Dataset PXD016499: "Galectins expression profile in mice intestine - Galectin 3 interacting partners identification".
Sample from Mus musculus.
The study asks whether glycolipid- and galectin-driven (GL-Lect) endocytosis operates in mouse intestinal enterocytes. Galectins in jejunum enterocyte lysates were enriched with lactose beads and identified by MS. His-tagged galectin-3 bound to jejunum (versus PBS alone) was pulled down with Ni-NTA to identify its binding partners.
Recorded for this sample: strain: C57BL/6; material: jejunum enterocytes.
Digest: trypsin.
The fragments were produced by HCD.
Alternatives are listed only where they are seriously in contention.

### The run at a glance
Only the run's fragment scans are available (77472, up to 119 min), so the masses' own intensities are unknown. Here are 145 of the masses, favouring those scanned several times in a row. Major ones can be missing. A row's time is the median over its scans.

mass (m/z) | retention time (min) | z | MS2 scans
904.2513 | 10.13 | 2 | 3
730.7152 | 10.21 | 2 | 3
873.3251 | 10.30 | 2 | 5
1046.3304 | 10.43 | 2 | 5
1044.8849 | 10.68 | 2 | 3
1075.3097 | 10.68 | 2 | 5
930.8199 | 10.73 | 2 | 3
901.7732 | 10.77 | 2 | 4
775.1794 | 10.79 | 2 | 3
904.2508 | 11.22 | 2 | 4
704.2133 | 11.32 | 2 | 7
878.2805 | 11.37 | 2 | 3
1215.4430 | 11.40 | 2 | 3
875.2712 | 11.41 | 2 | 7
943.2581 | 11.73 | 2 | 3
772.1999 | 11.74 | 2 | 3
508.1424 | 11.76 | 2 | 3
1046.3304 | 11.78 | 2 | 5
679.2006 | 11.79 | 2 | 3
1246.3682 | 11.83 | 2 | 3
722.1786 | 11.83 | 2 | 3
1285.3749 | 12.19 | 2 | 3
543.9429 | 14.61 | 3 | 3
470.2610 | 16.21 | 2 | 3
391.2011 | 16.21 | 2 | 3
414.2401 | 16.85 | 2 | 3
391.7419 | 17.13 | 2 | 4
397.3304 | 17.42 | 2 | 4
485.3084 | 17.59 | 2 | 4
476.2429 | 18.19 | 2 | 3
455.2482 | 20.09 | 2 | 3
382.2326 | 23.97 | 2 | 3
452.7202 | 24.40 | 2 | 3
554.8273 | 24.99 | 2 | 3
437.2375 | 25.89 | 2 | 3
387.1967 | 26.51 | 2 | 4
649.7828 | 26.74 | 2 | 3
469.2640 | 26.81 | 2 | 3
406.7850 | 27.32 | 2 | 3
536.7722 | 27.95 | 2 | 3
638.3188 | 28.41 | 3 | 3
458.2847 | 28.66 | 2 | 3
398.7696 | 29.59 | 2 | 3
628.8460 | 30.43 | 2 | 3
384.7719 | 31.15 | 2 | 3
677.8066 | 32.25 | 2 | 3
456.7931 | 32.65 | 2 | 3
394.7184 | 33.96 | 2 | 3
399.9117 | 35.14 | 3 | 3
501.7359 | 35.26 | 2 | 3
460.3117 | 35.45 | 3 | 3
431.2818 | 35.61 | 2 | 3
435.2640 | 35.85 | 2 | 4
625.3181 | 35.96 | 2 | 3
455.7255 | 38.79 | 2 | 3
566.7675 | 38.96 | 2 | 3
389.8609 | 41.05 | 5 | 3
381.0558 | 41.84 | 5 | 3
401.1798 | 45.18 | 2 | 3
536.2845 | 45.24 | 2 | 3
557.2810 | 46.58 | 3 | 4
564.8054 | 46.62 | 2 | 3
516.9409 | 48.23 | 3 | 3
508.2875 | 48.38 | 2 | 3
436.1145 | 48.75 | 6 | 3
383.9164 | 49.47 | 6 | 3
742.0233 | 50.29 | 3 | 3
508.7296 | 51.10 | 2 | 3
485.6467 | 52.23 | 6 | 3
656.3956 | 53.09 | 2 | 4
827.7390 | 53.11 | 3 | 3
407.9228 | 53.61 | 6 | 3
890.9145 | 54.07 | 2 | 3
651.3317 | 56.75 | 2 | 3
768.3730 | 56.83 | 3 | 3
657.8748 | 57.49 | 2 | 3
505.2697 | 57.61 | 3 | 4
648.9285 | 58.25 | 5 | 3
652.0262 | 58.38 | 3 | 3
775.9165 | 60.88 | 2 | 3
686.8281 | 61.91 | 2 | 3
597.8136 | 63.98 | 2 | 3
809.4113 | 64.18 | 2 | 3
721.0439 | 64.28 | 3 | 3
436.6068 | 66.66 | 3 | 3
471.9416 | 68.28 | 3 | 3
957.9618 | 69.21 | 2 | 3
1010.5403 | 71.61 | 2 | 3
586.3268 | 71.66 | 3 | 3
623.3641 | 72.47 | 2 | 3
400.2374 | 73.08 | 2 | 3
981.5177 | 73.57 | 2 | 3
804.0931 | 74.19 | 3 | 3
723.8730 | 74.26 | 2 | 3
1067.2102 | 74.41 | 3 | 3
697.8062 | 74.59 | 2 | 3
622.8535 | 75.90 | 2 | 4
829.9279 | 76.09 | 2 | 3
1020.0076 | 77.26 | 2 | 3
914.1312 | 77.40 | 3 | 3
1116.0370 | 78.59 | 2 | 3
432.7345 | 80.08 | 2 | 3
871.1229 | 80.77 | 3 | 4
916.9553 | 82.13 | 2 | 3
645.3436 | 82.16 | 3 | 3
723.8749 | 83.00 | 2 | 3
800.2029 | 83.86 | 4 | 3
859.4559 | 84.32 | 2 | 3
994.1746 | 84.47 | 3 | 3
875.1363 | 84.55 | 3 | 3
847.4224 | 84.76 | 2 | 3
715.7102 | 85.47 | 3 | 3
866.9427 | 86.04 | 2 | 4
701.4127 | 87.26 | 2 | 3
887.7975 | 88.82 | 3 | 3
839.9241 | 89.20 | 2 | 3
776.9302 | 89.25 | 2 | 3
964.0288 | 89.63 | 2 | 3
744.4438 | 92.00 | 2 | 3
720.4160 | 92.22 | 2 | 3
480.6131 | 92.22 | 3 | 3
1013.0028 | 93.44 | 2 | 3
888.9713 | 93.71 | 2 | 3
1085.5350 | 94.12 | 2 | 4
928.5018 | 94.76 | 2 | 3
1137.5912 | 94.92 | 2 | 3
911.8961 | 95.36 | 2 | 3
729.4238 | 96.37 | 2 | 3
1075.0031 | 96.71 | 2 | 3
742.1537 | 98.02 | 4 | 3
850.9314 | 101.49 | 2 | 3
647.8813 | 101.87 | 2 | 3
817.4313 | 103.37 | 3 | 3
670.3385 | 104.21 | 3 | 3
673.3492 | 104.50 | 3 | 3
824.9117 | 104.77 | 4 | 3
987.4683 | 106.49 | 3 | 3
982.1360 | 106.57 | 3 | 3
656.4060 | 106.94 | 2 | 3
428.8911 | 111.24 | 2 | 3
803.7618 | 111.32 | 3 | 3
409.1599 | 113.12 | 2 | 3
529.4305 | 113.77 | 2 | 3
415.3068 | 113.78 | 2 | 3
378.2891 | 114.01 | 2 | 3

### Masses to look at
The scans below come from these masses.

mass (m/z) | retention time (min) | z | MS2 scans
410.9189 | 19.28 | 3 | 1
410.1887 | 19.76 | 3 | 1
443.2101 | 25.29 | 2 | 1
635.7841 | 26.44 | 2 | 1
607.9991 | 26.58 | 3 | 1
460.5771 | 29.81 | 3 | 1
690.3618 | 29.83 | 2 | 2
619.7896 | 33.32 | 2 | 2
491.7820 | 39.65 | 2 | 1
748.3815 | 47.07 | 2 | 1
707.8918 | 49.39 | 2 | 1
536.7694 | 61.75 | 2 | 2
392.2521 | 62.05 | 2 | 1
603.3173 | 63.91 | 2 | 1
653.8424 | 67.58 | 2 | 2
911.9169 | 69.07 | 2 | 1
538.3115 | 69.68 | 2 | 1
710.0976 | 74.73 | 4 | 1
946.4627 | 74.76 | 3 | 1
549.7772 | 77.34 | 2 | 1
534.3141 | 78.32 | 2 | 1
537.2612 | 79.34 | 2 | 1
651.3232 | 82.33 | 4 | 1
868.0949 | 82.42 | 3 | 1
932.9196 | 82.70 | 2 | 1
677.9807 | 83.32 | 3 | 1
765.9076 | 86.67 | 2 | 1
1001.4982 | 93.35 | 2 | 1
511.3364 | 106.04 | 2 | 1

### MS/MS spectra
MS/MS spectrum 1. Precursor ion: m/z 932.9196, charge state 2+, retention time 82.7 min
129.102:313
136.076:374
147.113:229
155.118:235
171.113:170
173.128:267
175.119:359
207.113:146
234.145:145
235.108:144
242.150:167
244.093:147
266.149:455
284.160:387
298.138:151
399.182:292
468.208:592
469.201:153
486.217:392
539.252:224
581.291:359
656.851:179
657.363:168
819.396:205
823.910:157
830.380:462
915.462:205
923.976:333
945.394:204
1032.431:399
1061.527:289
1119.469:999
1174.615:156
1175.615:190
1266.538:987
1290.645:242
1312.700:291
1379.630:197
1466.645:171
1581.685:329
Matches:
1) [+42.0106]-LQDSLFSSDSGFSNYR	90%
Labelled peaks:
mz,ion
175.119,y1
539.252,y4
830.380,y7
945.394,y8
1032.431,y9
1119.469,y10
1266.538,y11
1379.630,y12
1466.645,y13
1581.685,y14
284.160,b2
399.182,b3
486.217,b4
266.149,b2-18
468.208,b4-18
469.201,b4-17
581.291,b5-18
207.113,int. FS-28
235.108,int. FS
244.093,int. QD
136.076,imm(Y)

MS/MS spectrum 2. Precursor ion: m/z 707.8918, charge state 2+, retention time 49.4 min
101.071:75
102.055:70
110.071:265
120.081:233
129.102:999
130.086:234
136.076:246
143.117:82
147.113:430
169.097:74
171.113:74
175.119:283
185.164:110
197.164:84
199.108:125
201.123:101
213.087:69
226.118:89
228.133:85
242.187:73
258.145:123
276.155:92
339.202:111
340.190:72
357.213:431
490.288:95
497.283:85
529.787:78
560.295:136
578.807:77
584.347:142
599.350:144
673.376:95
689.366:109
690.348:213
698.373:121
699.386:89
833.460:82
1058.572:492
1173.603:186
Matches:
1) KIDPQTLETLEK	99%
Labelled peaks:
mz,ion
147.113,y1
276.155,y2
490.288,y4
833.460,y7
1058.572,y9
529.787,y9^2
1173.603,y10
242.187,b2
357.213,b3
129.102,y1-18
130.086,y1-17
258.145,y2-18
339.202,b3-18
340.190,b3-17
699.386,prec-17^2
101.071,imm(Q)
102.055,imm(E)

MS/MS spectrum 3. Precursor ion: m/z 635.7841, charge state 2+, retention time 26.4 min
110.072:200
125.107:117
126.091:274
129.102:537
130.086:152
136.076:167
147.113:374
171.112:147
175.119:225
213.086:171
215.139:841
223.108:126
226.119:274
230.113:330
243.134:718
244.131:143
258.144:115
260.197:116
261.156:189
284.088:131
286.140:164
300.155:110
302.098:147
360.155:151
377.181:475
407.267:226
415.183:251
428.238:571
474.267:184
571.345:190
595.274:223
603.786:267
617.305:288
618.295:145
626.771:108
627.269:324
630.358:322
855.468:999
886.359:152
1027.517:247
Matches:
1) [+42.0106]-KDVDEAYM[+15.9949]NK	80%
Labelled peaks:
mz,ion
147.113,y1
261.156,y2
886.359,y7
171.112,b1
286.140,b2
129.102,y1-18
130.086,y1-17
244.131,y2-17
258.144,a2
603.786,prec-64^2
627.269,prec-17^2
136.076,imm(Y)

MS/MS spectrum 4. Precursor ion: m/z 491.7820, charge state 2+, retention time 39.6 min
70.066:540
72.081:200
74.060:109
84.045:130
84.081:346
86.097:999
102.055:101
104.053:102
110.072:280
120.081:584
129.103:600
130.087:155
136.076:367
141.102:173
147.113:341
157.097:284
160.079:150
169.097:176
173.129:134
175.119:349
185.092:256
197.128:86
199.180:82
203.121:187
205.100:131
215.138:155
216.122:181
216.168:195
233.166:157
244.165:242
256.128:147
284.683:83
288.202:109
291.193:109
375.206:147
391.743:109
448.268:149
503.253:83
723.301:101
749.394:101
Matches:
1) SPALEIQPK	98%
Labelled peaks:
mz,ion
147.113,y1
244.165,y2
448.268,y8^2
185.092,b2
256.128,b3
129.103,y1-18
130.087,y1-17
157.097,a2
70.066,imm(P)
84.045,imm(E-18)
84.081,imm(K-17)
86.097,imm(L/I)
102.055,imm(E)

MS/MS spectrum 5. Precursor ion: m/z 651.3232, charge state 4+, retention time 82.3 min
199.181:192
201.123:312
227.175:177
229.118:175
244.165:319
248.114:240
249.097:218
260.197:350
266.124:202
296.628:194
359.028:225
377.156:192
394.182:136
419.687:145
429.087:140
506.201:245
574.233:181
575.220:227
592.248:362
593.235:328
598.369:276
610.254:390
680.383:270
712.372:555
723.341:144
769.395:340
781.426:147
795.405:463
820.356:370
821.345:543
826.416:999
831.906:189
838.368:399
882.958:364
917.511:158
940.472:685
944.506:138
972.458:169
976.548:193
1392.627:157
Matches:
1) QHQESLDINNPRDFIDC[+57.0215]FLIK	99%
Labelled peaks:
mz,ion
260.197,y2
680.383,y5
795.405,y6
712.372,y11^2
769.395,y12^2
826.416,y13^2
882.958,y14^2
940.472,y15^2
266.124,b2
394.182,b3
610.254,b5
723.341,b6
838.368,b7
419.687,b7^2
248.114,b2-18
249.097,b2-17
377.156,b3-17
506.201,b4-17
592.248,b5-18
593.235,b5-17
296.628,b5-18^2
820.356,b7-18
821.345,b7-17
199.181,int. LI-28
201.123,int. SL
227.175,int. LI
229.118,int. LD

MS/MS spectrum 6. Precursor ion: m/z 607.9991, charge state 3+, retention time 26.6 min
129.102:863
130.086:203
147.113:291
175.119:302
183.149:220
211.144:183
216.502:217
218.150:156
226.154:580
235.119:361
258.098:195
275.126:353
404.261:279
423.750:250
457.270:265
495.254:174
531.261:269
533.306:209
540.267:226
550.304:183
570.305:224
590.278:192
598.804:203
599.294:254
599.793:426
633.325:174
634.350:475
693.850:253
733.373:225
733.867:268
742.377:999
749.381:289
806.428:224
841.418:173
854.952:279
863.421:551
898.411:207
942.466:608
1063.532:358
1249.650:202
Matches:
1) LPKPHSVSLNDTETRK	99%
Labelled peaks:
mz,ion
147.113,y1
404.261,y3
533.306,y4
634.350,y5
749.381,y6
863.421,y7
1063.532,y9
1249.650,y11
693.850,y12^2
742.377,y13^2
495.254,y13^3
806.428,y14^2
854.952,y15^2
570.305,y15^3
211.144,b2
423.750,b8^2
129.102,y1-18
130.086,y1-17
733.373,y13-18^2
733.867,y13-17^2
183.149,a2
226.154,int. PK
235.119,int. PH

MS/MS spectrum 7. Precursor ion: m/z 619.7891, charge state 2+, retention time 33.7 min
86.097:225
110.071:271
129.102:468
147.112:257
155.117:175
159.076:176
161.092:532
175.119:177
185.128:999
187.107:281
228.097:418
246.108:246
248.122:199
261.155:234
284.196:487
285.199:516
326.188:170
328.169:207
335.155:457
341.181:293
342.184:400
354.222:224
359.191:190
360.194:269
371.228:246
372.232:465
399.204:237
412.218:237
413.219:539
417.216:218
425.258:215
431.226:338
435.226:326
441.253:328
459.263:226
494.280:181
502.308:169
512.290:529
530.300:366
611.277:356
Matches: unassigned

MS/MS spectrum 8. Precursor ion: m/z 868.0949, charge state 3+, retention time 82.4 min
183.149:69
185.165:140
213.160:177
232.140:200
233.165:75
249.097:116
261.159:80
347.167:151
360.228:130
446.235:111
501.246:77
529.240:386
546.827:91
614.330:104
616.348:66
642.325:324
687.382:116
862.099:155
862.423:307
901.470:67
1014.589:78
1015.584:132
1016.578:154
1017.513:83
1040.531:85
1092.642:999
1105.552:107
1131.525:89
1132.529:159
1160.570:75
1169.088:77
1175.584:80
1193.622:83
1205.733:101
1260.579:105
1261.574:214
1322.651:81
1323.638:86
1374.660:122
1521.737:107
Matches:
1) QHQESLDINNPRDFIDC[+57.0215]FLIK	60%
Labelled peaks:
mz,ion
1040.531,y17^2
1169.088,y19^2
446.235,y7-17^2
1160.570,y19-17^2
249.097,b2-17
862.099,prec-18^3
862.423,prec-17^3

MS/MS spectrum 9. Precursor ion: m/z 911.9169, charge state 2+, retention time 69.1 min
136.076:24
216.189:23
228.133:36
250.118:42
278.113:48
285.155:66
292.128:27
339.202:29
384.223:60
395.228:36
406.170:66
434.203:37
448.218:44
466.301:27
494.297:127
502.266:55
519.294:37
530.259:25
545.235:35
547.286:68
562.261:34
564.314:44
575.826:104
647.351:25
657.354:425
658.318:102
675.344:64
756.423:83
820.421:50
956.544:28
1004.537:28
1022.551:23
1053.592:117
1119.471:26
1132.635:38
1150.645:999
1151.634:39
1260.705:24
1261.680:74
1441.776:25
Matches:
1) LQDSLFSSDSGFSNYR	60%
Labelled peaks:
mz,ion
1119.471,y10
136.076,imm(Y)

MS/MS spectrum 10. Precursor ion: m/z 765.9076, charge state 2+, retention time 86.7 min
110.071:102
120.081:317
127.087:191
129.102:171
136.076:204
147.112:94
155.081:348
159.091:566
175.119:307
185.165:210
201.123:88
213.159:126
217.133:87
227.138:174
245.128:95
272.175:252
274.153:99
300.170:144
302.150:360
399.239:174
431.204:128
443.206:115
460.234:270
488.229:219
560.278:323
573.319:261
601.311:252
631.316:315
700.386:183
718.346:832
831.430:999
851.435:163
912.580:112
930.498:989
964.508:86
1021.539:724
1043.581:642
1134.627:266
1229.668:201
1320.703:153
Matches:
1) GPFWLVLSAGGAAER	99%
Labelled peaks:
mz,ion
175.119,y1
560.278,y6
631.316,y7
718.346,y8
831.430,y9
930.498,y10
1043.581,y11
1229.668,y12
155.081,b2
302.150,b3
488.229,b4
601.311,b5
700.386,b6
127.087,a2
274.153,a3
460.234,a4
573.319,a5
185.165,int. LV-28
201.123,int. LS
213.159,int. LV
217.133,int. PF-28
245.128,int. PF
272.175,int. WL-28
300.170,int. WL
399.239,int. WLV
431.204,int. PFW
120.081,imm(F)
159.091,imm(W)

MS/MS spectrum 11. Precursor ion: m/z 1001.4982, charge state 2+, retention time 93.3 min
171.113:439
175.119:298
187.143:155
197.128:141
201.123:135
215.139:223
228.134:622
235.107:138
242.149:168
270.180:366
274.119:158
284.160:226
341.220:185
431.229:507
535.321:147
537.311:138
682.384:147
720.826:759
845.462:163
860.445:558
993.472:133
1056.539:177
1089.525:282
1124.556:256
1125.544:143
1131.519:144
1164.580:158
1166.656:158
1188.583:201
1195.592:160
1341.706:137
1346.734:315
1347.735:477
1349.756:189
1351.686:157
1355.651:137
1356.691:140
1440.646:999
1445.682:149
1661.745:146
Matches:
1) LNLSEEQVEDYFFQLK	99%
Labelled peaks:
mz,ion
535.321,y4
682.384,y5
845.462,y6
1089.525,y8
1188.583,y9
1445.682,y11
1661.745,y13
228.134,b2
341.220,b3

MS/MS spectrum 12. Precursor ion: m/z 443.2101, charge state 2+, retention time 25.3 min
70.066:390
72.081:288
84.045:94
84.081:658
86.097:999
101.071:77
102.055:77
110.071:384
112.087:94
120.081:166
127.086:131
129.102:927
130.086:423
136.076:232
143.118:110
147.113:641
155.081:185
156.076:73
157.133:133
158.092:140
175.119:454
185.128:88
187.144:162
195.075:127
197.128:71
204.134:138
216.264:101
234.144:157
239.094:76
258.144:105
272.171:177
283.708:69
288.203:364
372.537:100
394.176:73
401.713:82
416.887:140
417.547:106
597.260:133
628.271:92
Matches:
1) SGLAYC[+57.0215]SK	98%
Labelled peaks:
mz,ion
147.113,y1
234.144,y2
394.176,y3
628.271,y5
258.144,b3
129.102,y1-18
130.086,y1-17
84.081,imm(K-17)
86.097,imm(L/I)
136.076,imm(Y)

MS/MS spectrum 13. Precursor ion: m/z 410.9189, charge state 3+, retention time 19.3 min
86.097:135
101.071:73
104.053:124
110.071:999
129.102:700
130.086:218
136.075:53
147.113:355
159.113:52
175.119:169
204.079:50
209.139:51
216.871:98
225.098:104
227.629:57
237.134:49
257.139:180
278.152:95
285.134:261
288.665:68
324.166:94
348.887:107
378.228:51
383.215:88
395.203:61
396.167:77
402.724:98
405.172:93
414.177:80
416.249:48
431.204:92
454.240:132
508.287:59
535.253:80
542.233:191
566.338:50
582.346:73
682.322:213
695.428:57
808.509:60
Matches:
1) VSHVIIKAHAR	99%
Labelled peaks:
mz,ion
175.119,y1
383.215,y3
227.629,y4^2
582.346,y5
695.428,y6
808.509,y7
348.887,y9^3
566.338,y10^2
324.166,b3
159.113,a2
86.097,imm(L/I)
110.071,imm(H)

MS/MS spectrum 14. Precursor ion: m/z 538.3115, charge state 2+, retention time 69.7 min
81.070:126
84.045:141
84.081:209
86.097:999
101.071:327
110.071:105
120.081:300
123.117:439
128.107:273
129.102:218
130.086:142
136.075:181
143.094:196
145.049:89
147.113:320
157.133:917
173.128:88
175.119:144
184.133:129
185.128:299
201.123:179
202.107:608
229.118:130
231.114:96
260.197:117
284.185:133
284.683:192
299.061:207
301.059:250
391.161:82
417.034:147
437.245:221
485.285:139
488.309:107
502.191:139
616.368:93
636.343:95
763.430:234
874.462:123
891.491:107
Matches:
1) ALQFQDLIK	95%
Labelled peaks:
mz,ion
147.113,y1
260.197,y2
488.309,y4
616.368,y5
763.430,y6
891.491,y7
185.128,b2
129.102,y1-18
130.086,y1-17
874.462,y7-17
437.245,y7-18^2
157.133,a2
201.123,int. DL-28
229.118,int. DL
391.161,int. FQD
84.045,imm(Q-17)
84.081,imm(K-17)
86.097,imm(L/I)
101.071,imm(Q)
120.081,imm(F)

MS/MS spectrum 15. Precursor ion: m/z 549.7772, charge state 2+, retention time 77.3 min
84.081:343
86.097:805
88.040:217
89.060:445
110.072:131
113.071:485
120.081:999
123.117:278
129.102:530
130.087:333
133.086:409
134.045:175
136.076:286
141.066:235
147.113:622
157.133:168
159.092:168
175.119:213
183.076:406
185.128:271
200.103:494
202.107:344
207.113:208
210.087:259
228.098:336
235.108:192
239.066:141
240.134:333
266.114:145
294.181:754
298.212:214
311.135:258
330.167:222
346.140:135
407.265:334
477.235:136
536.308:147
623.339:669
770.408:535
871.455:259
Matches:
1) [+26.0157]-NSTFSELFK	85%
Labelled peaks:
mz,ion
147.113,y1
294.181,y2
407.265,y3
536.308,y4
623.339,y5
770.408,y6
871.455,y7
141.066,b1
228.098,b2
129.102,y1-18
130.087,y1-17
210.087,b2-18
311.135,b3-18
113.071,a1
200.103,a2
207.113,int. FS-28
235.108,int. FS
330.167,int. SEL
477.235,int. FSEL
84.081,imm(K-17)
86.097,imm(L/I)
120.081,imm(F)

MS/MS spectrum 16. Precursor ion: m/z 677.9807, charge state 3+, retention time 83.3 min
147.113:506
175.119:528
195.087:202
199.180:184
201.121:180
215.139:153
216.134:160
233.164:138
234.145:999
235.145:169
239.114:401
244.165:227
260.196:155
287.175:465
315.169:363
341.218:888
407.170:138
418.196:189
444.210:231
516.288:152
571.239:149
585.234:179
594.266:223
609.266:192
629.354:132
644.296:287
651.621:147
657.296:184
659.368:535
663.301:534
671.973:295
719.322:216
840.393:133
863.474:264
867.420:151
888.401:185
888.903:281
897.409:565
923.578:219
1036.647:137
Matches: unknown

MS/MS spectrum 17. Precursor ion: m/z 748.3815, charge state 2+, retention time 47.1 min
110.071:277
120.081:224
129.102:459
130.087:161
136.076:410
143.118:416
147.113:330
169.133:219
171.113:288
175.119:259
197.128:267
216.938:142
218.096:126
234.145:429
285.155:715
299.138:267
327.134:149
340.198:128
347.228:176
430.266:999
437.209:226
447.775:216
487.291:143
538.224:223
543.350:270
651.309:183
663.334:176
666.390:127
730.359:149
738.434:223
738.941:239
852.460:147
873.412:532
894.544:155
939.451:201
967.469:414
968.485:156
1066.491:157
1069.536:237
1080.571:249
Matches:
1) AVNMLDADHVPVSK	99%
Labelled peaks:
mz,ion
147.113,y1
234.145,y2
430.266,y4
666.390,y6
852.460,y8
967.469,y9
1080.571,y10
663.334,y12^2
171.113,b2
285.155,b3
1066.491,b10
129.102,y1-18
130.087,y1-17
143.118,a2
169.133,int. VP-28
197.128,int. VP
110.071,imm(H)

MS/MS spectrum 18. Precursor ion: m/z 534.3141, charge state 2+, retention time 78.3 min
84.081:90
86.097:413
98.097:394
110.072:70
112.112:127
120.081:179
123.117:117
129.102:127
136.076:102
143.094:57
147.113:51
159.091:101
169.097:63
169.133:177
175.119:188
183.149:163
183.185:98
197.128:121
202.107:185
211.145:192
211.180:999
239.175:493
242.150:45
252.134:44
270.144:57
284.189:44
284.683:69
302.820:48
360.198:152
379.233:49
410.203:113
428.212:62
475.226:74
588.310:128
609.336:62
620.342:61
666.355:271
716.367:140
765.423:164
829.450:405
Matches:
1) [+26.0157]-IVLQIDNAR	75%
Labelled peaks:
mz,ion
175.119,y1
360.198,y3
475.226,y4
588.310,y5
716.367,y6
829.450,y7
239.175,b2
112.112,a1
211.180,a2
242.150,int. LQ
86.097,imm(L/I)

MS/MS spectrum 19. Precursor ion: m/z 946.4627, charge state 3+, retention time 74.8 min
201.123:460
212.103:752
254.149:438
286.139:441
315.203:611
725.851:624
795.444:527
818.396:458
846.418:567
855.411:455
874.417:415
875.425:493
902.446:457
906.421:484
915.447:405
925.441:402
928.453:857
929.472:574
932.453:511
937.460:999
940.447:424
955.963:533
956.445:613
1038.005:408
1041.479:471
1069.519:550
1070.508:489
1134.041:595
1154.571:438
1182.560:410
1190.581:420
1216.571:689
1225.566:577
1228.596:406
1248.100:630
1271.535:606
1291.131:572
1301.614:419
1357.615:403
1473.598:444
Matches:
1) ATGIDLENIVYYKDETHYFVM[+15.9949]TAK	90%
Labelled peaks:
mz,ion
875.425,y7
1357.615,y11
906.421,y14^2
955.963,y15^2
1069.519,y17^2
1134.041,y18^2
1190.581,y19^2
1248.100,y20^2
201.123,y2-17
1225.566,y10-17
874.417,y14-64^2
212.103,b3-18
1301.614,b22-18^2
286.139,int. GID

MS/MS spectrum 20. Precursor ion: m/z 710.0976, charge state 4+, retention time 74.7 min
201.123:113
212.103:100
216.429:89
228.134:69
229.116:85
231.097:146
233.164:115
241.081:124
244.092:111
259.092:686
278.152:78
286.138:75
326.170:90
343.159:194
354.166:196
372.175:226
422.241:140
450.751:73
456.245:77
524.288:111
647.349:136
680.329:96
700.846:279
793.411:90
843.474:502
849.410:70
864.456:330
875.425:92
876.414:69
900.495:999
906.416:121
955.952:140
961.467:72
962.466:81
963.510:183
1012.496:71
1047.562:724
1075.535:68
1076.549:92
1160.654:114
The same neutral mass as scan 19, at another charge and at about the same time. Shared peaks include scan 19's y7, y14^2 and y15^2.
Matches:
1) ATGIDLENIVYYKDETHYFVM[+15.9949]TAK	60%
Labelled peaks:
mz,ion
875.425,y7
1012.496,y8
906.416,y14^2
955.952,y15^2
201.123,y2-17
212.103,b3-18

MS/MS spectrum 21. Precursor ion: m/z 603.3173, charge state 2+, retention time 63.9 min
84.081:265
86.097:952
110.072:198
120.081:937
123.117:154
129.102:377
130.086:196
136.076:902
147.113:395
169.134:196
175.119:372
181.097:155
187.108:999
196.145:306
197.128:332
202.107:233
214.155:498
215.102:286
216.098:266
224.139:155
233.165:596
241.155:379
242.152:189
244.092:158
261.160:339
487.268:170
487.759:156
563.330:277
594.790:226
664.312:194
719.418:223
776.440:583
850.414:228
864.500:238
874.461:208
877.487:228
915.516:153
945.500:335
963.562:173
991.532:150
Matches:
1) DVNTGGVFQLR	99%
Labelled peaks:
mz,ion
175.119,y1
563.330,y4
719.418,y6
776.440,y7
877.487,y8
991.532,y9
215.102,b2
487.268,y9-18^2
487.759,y9-17^2
187.108,a2
216.098,int. TGG
86.097,imm(L/I)
120.081,imm(F)

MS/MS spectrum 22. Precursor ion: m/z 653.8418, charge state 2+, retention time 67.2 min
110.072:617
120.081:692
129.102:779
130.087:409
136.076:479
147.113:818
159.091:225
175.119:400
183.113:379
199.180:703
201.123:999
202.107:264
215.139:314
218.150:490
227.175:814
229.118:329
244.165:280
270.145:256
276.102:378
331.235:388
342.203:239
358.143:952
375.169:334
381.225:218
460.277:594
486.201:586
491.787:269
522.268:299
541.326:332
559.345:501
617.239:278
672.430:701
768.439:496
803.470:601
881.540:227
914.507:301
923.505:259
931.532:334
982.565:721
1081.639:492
Matches:
1) EVM[+15.9949]QMLVELAK	99%
Labelled peaks:
mz,ion
147.113,y1
218.150,y2
331.235,y3
460.277,y4
559.345,y5
672.430,y6
803.470,y7
931.532,y8
229.118,b2
129.102,y1-18
130.087,y1-17
914.507,y8-17
358.143,b3-18
486.201,b4-18
617.239,b5-18
201.123,a2
276.102,int. M[+15.9949]Q
342.203,int. LVE
375.169,int. VM[+15.9949]Q

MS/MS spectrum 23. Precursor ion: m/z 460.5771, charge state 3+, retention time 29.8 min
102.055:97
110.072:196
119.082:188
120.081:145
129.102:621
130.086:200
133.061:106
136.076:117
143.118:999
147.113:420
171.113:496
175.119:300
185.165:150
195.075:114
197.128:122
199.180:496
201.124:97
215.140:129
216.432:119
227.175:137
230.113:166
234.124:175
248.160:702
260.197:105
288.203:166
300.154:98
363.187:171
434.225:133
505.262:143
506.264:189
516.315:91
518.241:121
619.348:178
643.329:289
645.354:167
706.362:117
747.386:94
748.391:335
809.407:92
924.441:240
Matches:
1) IITQDGDNFKTK	90%
Labelled peaks:
mz,ion
147.113,y1
248.160,y2
809.407,y7
924.441,y8
227.175,b2
129.102,y1-18
130.086,y1-17
518.241,y9-17^2
199.180,a2
120.081,imm(F)

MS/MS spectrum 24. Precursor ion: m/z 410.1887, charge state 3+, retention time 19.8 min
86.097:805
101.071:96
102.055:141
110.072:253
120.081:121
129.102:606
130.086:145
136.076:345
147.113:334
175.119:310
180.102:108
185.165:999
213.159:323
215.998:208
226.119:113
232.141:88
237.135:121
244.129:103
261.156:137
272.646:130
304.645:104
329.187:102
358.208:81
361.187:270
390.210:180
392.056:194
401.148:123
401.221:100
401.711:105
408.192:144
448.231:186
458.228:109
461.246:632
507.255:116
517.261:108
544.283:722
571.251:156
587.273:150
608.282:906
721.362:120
Matches:
1) KDVDEAYM[+15.9949]NK	99%
Labelled peaks:
mz,ion
147.113,y1
261.156,y2
408.192,y3
571.251,y4
244.129,b2
458.228,b4
587.273,b5
129.102,y1-18
130.086,y1-17
507.255,y4-64
226.119,b2-18
102.055,imm(E)
136.076,imm(Y)

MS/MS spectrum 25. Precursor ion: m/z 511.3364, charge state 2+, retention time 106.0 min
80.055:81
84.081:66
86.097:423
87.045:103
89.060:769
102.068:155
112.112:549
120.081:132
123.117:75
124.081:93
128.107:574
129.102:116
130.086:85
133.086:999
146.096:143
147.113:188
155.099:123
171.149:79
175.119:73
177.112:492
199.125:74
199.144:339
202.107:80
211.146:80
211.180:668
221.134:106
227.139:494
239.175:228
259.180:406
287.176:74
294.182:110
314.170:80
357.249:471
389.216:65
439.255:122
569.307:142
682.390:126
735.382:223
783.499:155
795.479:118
Matches:
1) [+26.0157]-VLEALLPLK	90%
Labelled peaks:
mz,ion
147.113,y1
357.249,y3
783.499,y7
239.175,b2
439.255,b4
129.102,y1-18
130.086,y1-17
211.180,a2
314.170,int. LEA
84.081,imm(K-17)
86.097,imm(L/I)

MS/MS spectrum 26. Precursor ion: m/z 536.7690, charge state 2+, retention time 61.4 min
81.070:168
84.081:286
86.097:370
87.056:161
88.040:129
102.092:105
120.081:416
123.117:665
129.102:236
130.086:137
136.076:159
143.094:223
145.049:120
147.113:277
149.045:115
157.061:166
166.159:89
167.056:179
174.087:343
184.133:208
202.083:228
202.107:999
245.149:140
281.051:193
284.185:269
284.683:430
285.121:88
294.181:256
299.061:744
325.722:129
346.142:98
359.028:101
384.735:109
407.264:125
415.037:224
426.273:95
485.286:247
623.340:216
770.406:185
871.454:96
Compared with scan 15, this peptide measures about 26.02 Da lighter. The peaks in common include scan 15's y1, y2, y3, y5, y6 and y7. Shifted by that mass: that scan's b2 to 202.083.
Matches:
1) NSTFSELFK	99%
Labelled peaks:
mz,ion
147.113,y1
294.181,y2
407.264,y3
623.340,y5
770.406,y6
871.454,y7
202.083,b2
129.102,y1-18
130.086,y1-17
285.121,b3-18
87.056,a1
174.087,a2
84.081,imm(K-17)
86.097,imm(L/I)
120.081,imm(F)

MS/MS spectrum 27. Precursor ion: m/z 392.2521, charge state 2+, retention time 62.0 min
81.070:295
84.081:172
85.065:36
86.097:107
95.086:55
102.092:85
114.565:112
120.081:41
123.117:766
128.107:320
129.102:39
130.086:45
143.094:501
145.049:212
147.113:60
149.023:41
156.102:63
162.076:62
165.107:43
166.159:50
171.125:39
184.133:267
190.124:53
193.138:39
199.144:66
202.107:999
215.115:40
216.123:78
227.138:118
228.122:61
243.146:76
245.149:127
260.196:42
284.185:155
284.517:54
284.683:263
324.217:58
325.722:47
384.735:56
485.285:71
Matches:
1) [+42.0106]-LASPLLK	40%
Labelled peaks:
mz,ion
147.113,y1
260.196,y2
156.102,b1
227.138,b2
129.102,y1-18
130.086,y1-17
128.107,a1
199.144,a2
84.081,imm(K-17)
86.097,imm(L/I)

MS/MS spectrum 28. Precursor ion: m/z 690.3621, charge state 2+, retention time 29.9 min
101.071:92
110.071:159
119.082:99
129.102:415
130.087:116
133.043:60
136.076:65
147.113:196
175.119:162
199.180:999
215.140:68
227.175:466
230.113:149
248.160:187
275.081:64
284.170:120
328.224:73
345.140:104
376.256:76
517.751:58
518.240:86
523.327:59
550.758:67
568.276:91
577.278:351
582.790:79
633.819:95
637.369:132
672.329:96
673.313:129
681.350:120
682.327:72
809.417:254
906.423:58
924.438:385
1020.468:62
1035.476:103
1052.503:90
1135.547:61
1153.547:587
The same neutral mass as scan 23, in a different charge state and at about the same time. The peaks in common include that scan's b2, y1, y2, y7 and y8.
Matches:
1) IITQDGDNFKTK	99%
Labelled peaks:
mz,ion
147.113,y1
248.160,y2
376.256,y3
523.327,y4
637.369,y5
809.417,y7
924.438,y8
1052.503,y9
1153.547,y10
577.278,y10^2
633.819,y11^2
227.175,b2
328.224,b3
129.102,y1-18
130.087,y1-17
906.423,y8-18
1035.476,y9-17
517.751,y9-18^2
518.240,y9-17^2
1135.547,y10-18
568.276,y10-18^2
199.180,a2
681.350,prec-18^2
215.140,int. IT
230.113,int. TQ
345.140,int. TQD
101.071,imm(Q)

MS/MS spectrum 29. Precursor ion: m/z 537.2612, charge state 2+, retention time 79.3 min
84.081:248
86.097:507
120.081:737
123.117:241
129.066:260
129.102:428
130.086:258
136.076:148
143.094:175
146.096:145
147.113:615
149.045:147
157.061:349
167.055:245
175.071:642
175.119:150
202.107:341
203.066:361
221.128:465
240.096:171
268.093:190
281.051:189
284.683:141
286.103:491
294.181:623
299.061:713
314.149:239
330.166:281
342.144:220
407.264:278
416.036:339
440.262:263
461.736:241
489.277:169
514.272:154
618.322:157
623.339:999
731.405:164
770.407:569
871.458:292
Relative to scan 26, this peptide measures about 0.98 Da heavier. Recurring here: scan 26's y1, y2, y3, y5, y6 and y7. Moved by the same mass: that scan's b2 to 203.066.
Matches:
1) N[+0.9840]STFSELFK	98%
Labelled peaks:
mz,ion
147.113,y1
294.181,y2
407.264,y3
623.339,y5
770.407,y6
871.458,y7
203.066,b2
129.102,y1-18
130.086,y1-17
286.103,b3-18
175.071,a2
330.166,int. SEL
84.081,imm(K-17)
86.097,imm(L/I)
120.081,imm(F)

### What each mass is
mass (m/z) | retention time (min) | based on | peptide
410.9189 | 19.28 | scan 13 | VSHVIIKAHAR
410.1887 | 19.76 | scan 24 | KDVDEAYM[+15.9949]NK
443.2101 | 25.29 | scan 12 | SGLAYC[+57.0215]SK
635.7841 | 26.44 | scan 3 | [+42.0106]-KDVDEAYM[+15.9949]NK (uncertain)
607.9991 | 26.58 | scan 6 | LPKPHSVSLNDTETRK
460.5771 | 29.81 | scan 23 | IITQDGDNFKTK
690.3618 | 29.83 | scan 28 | IITQDGDNFKTK
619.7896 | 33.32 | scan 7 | unassigned
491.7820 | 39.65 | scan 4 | SPALEIQPK
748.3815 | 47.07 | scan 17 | AVNMLDADHVPVSK
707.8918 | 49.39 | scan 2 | KIDPQTLETLEK
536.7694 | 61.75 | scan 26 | NSTFSELFK
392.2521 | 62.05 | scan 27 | [+42.0106]-LASPLLK (only a guess)
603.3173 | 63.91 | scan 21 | DVNTGGVFQLR
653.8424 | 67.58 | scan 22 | EVM[+15.9949]QMLVELAK
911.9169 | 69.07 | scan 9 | LQDSLFSSDSGFSNYR (uncertain)
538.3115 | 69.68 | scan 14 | ALQFQDLIK
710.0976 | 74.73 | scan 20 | ATGIDLENIVYYKDETHYFVM[+15.9949]TAK (uncertain)
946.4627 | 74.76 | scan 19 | ATGIDLENIVYYKDETHYFVM[+15.9949]TAK
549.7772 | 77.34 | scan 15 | [+26.0157]-NSTFSELFK
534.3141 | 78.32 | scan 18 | [+26.0157]-IVLQIDNAR (uncertain)
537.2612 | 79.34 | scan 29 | N[+0.9840]STFSELFK
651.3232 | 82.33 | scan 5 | QHQESLDINNPRDFIDC[+57.0215]FLIK
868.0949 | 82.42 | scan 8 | QHQESLDINNPRDFIDC[+57.0215]FLIK (uncertain)
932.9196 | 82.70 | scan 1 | [+42.0106]-LQDSLFSSDSGFSNYR
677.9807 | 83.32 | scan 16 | unassigned
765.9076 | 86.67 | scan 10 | GPFWLVLSAGGAAER
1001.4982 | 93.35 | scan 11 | LNLSEEQVEDYFFQLK
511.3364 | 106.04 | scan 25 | [+26.0157]-VLEALLPLK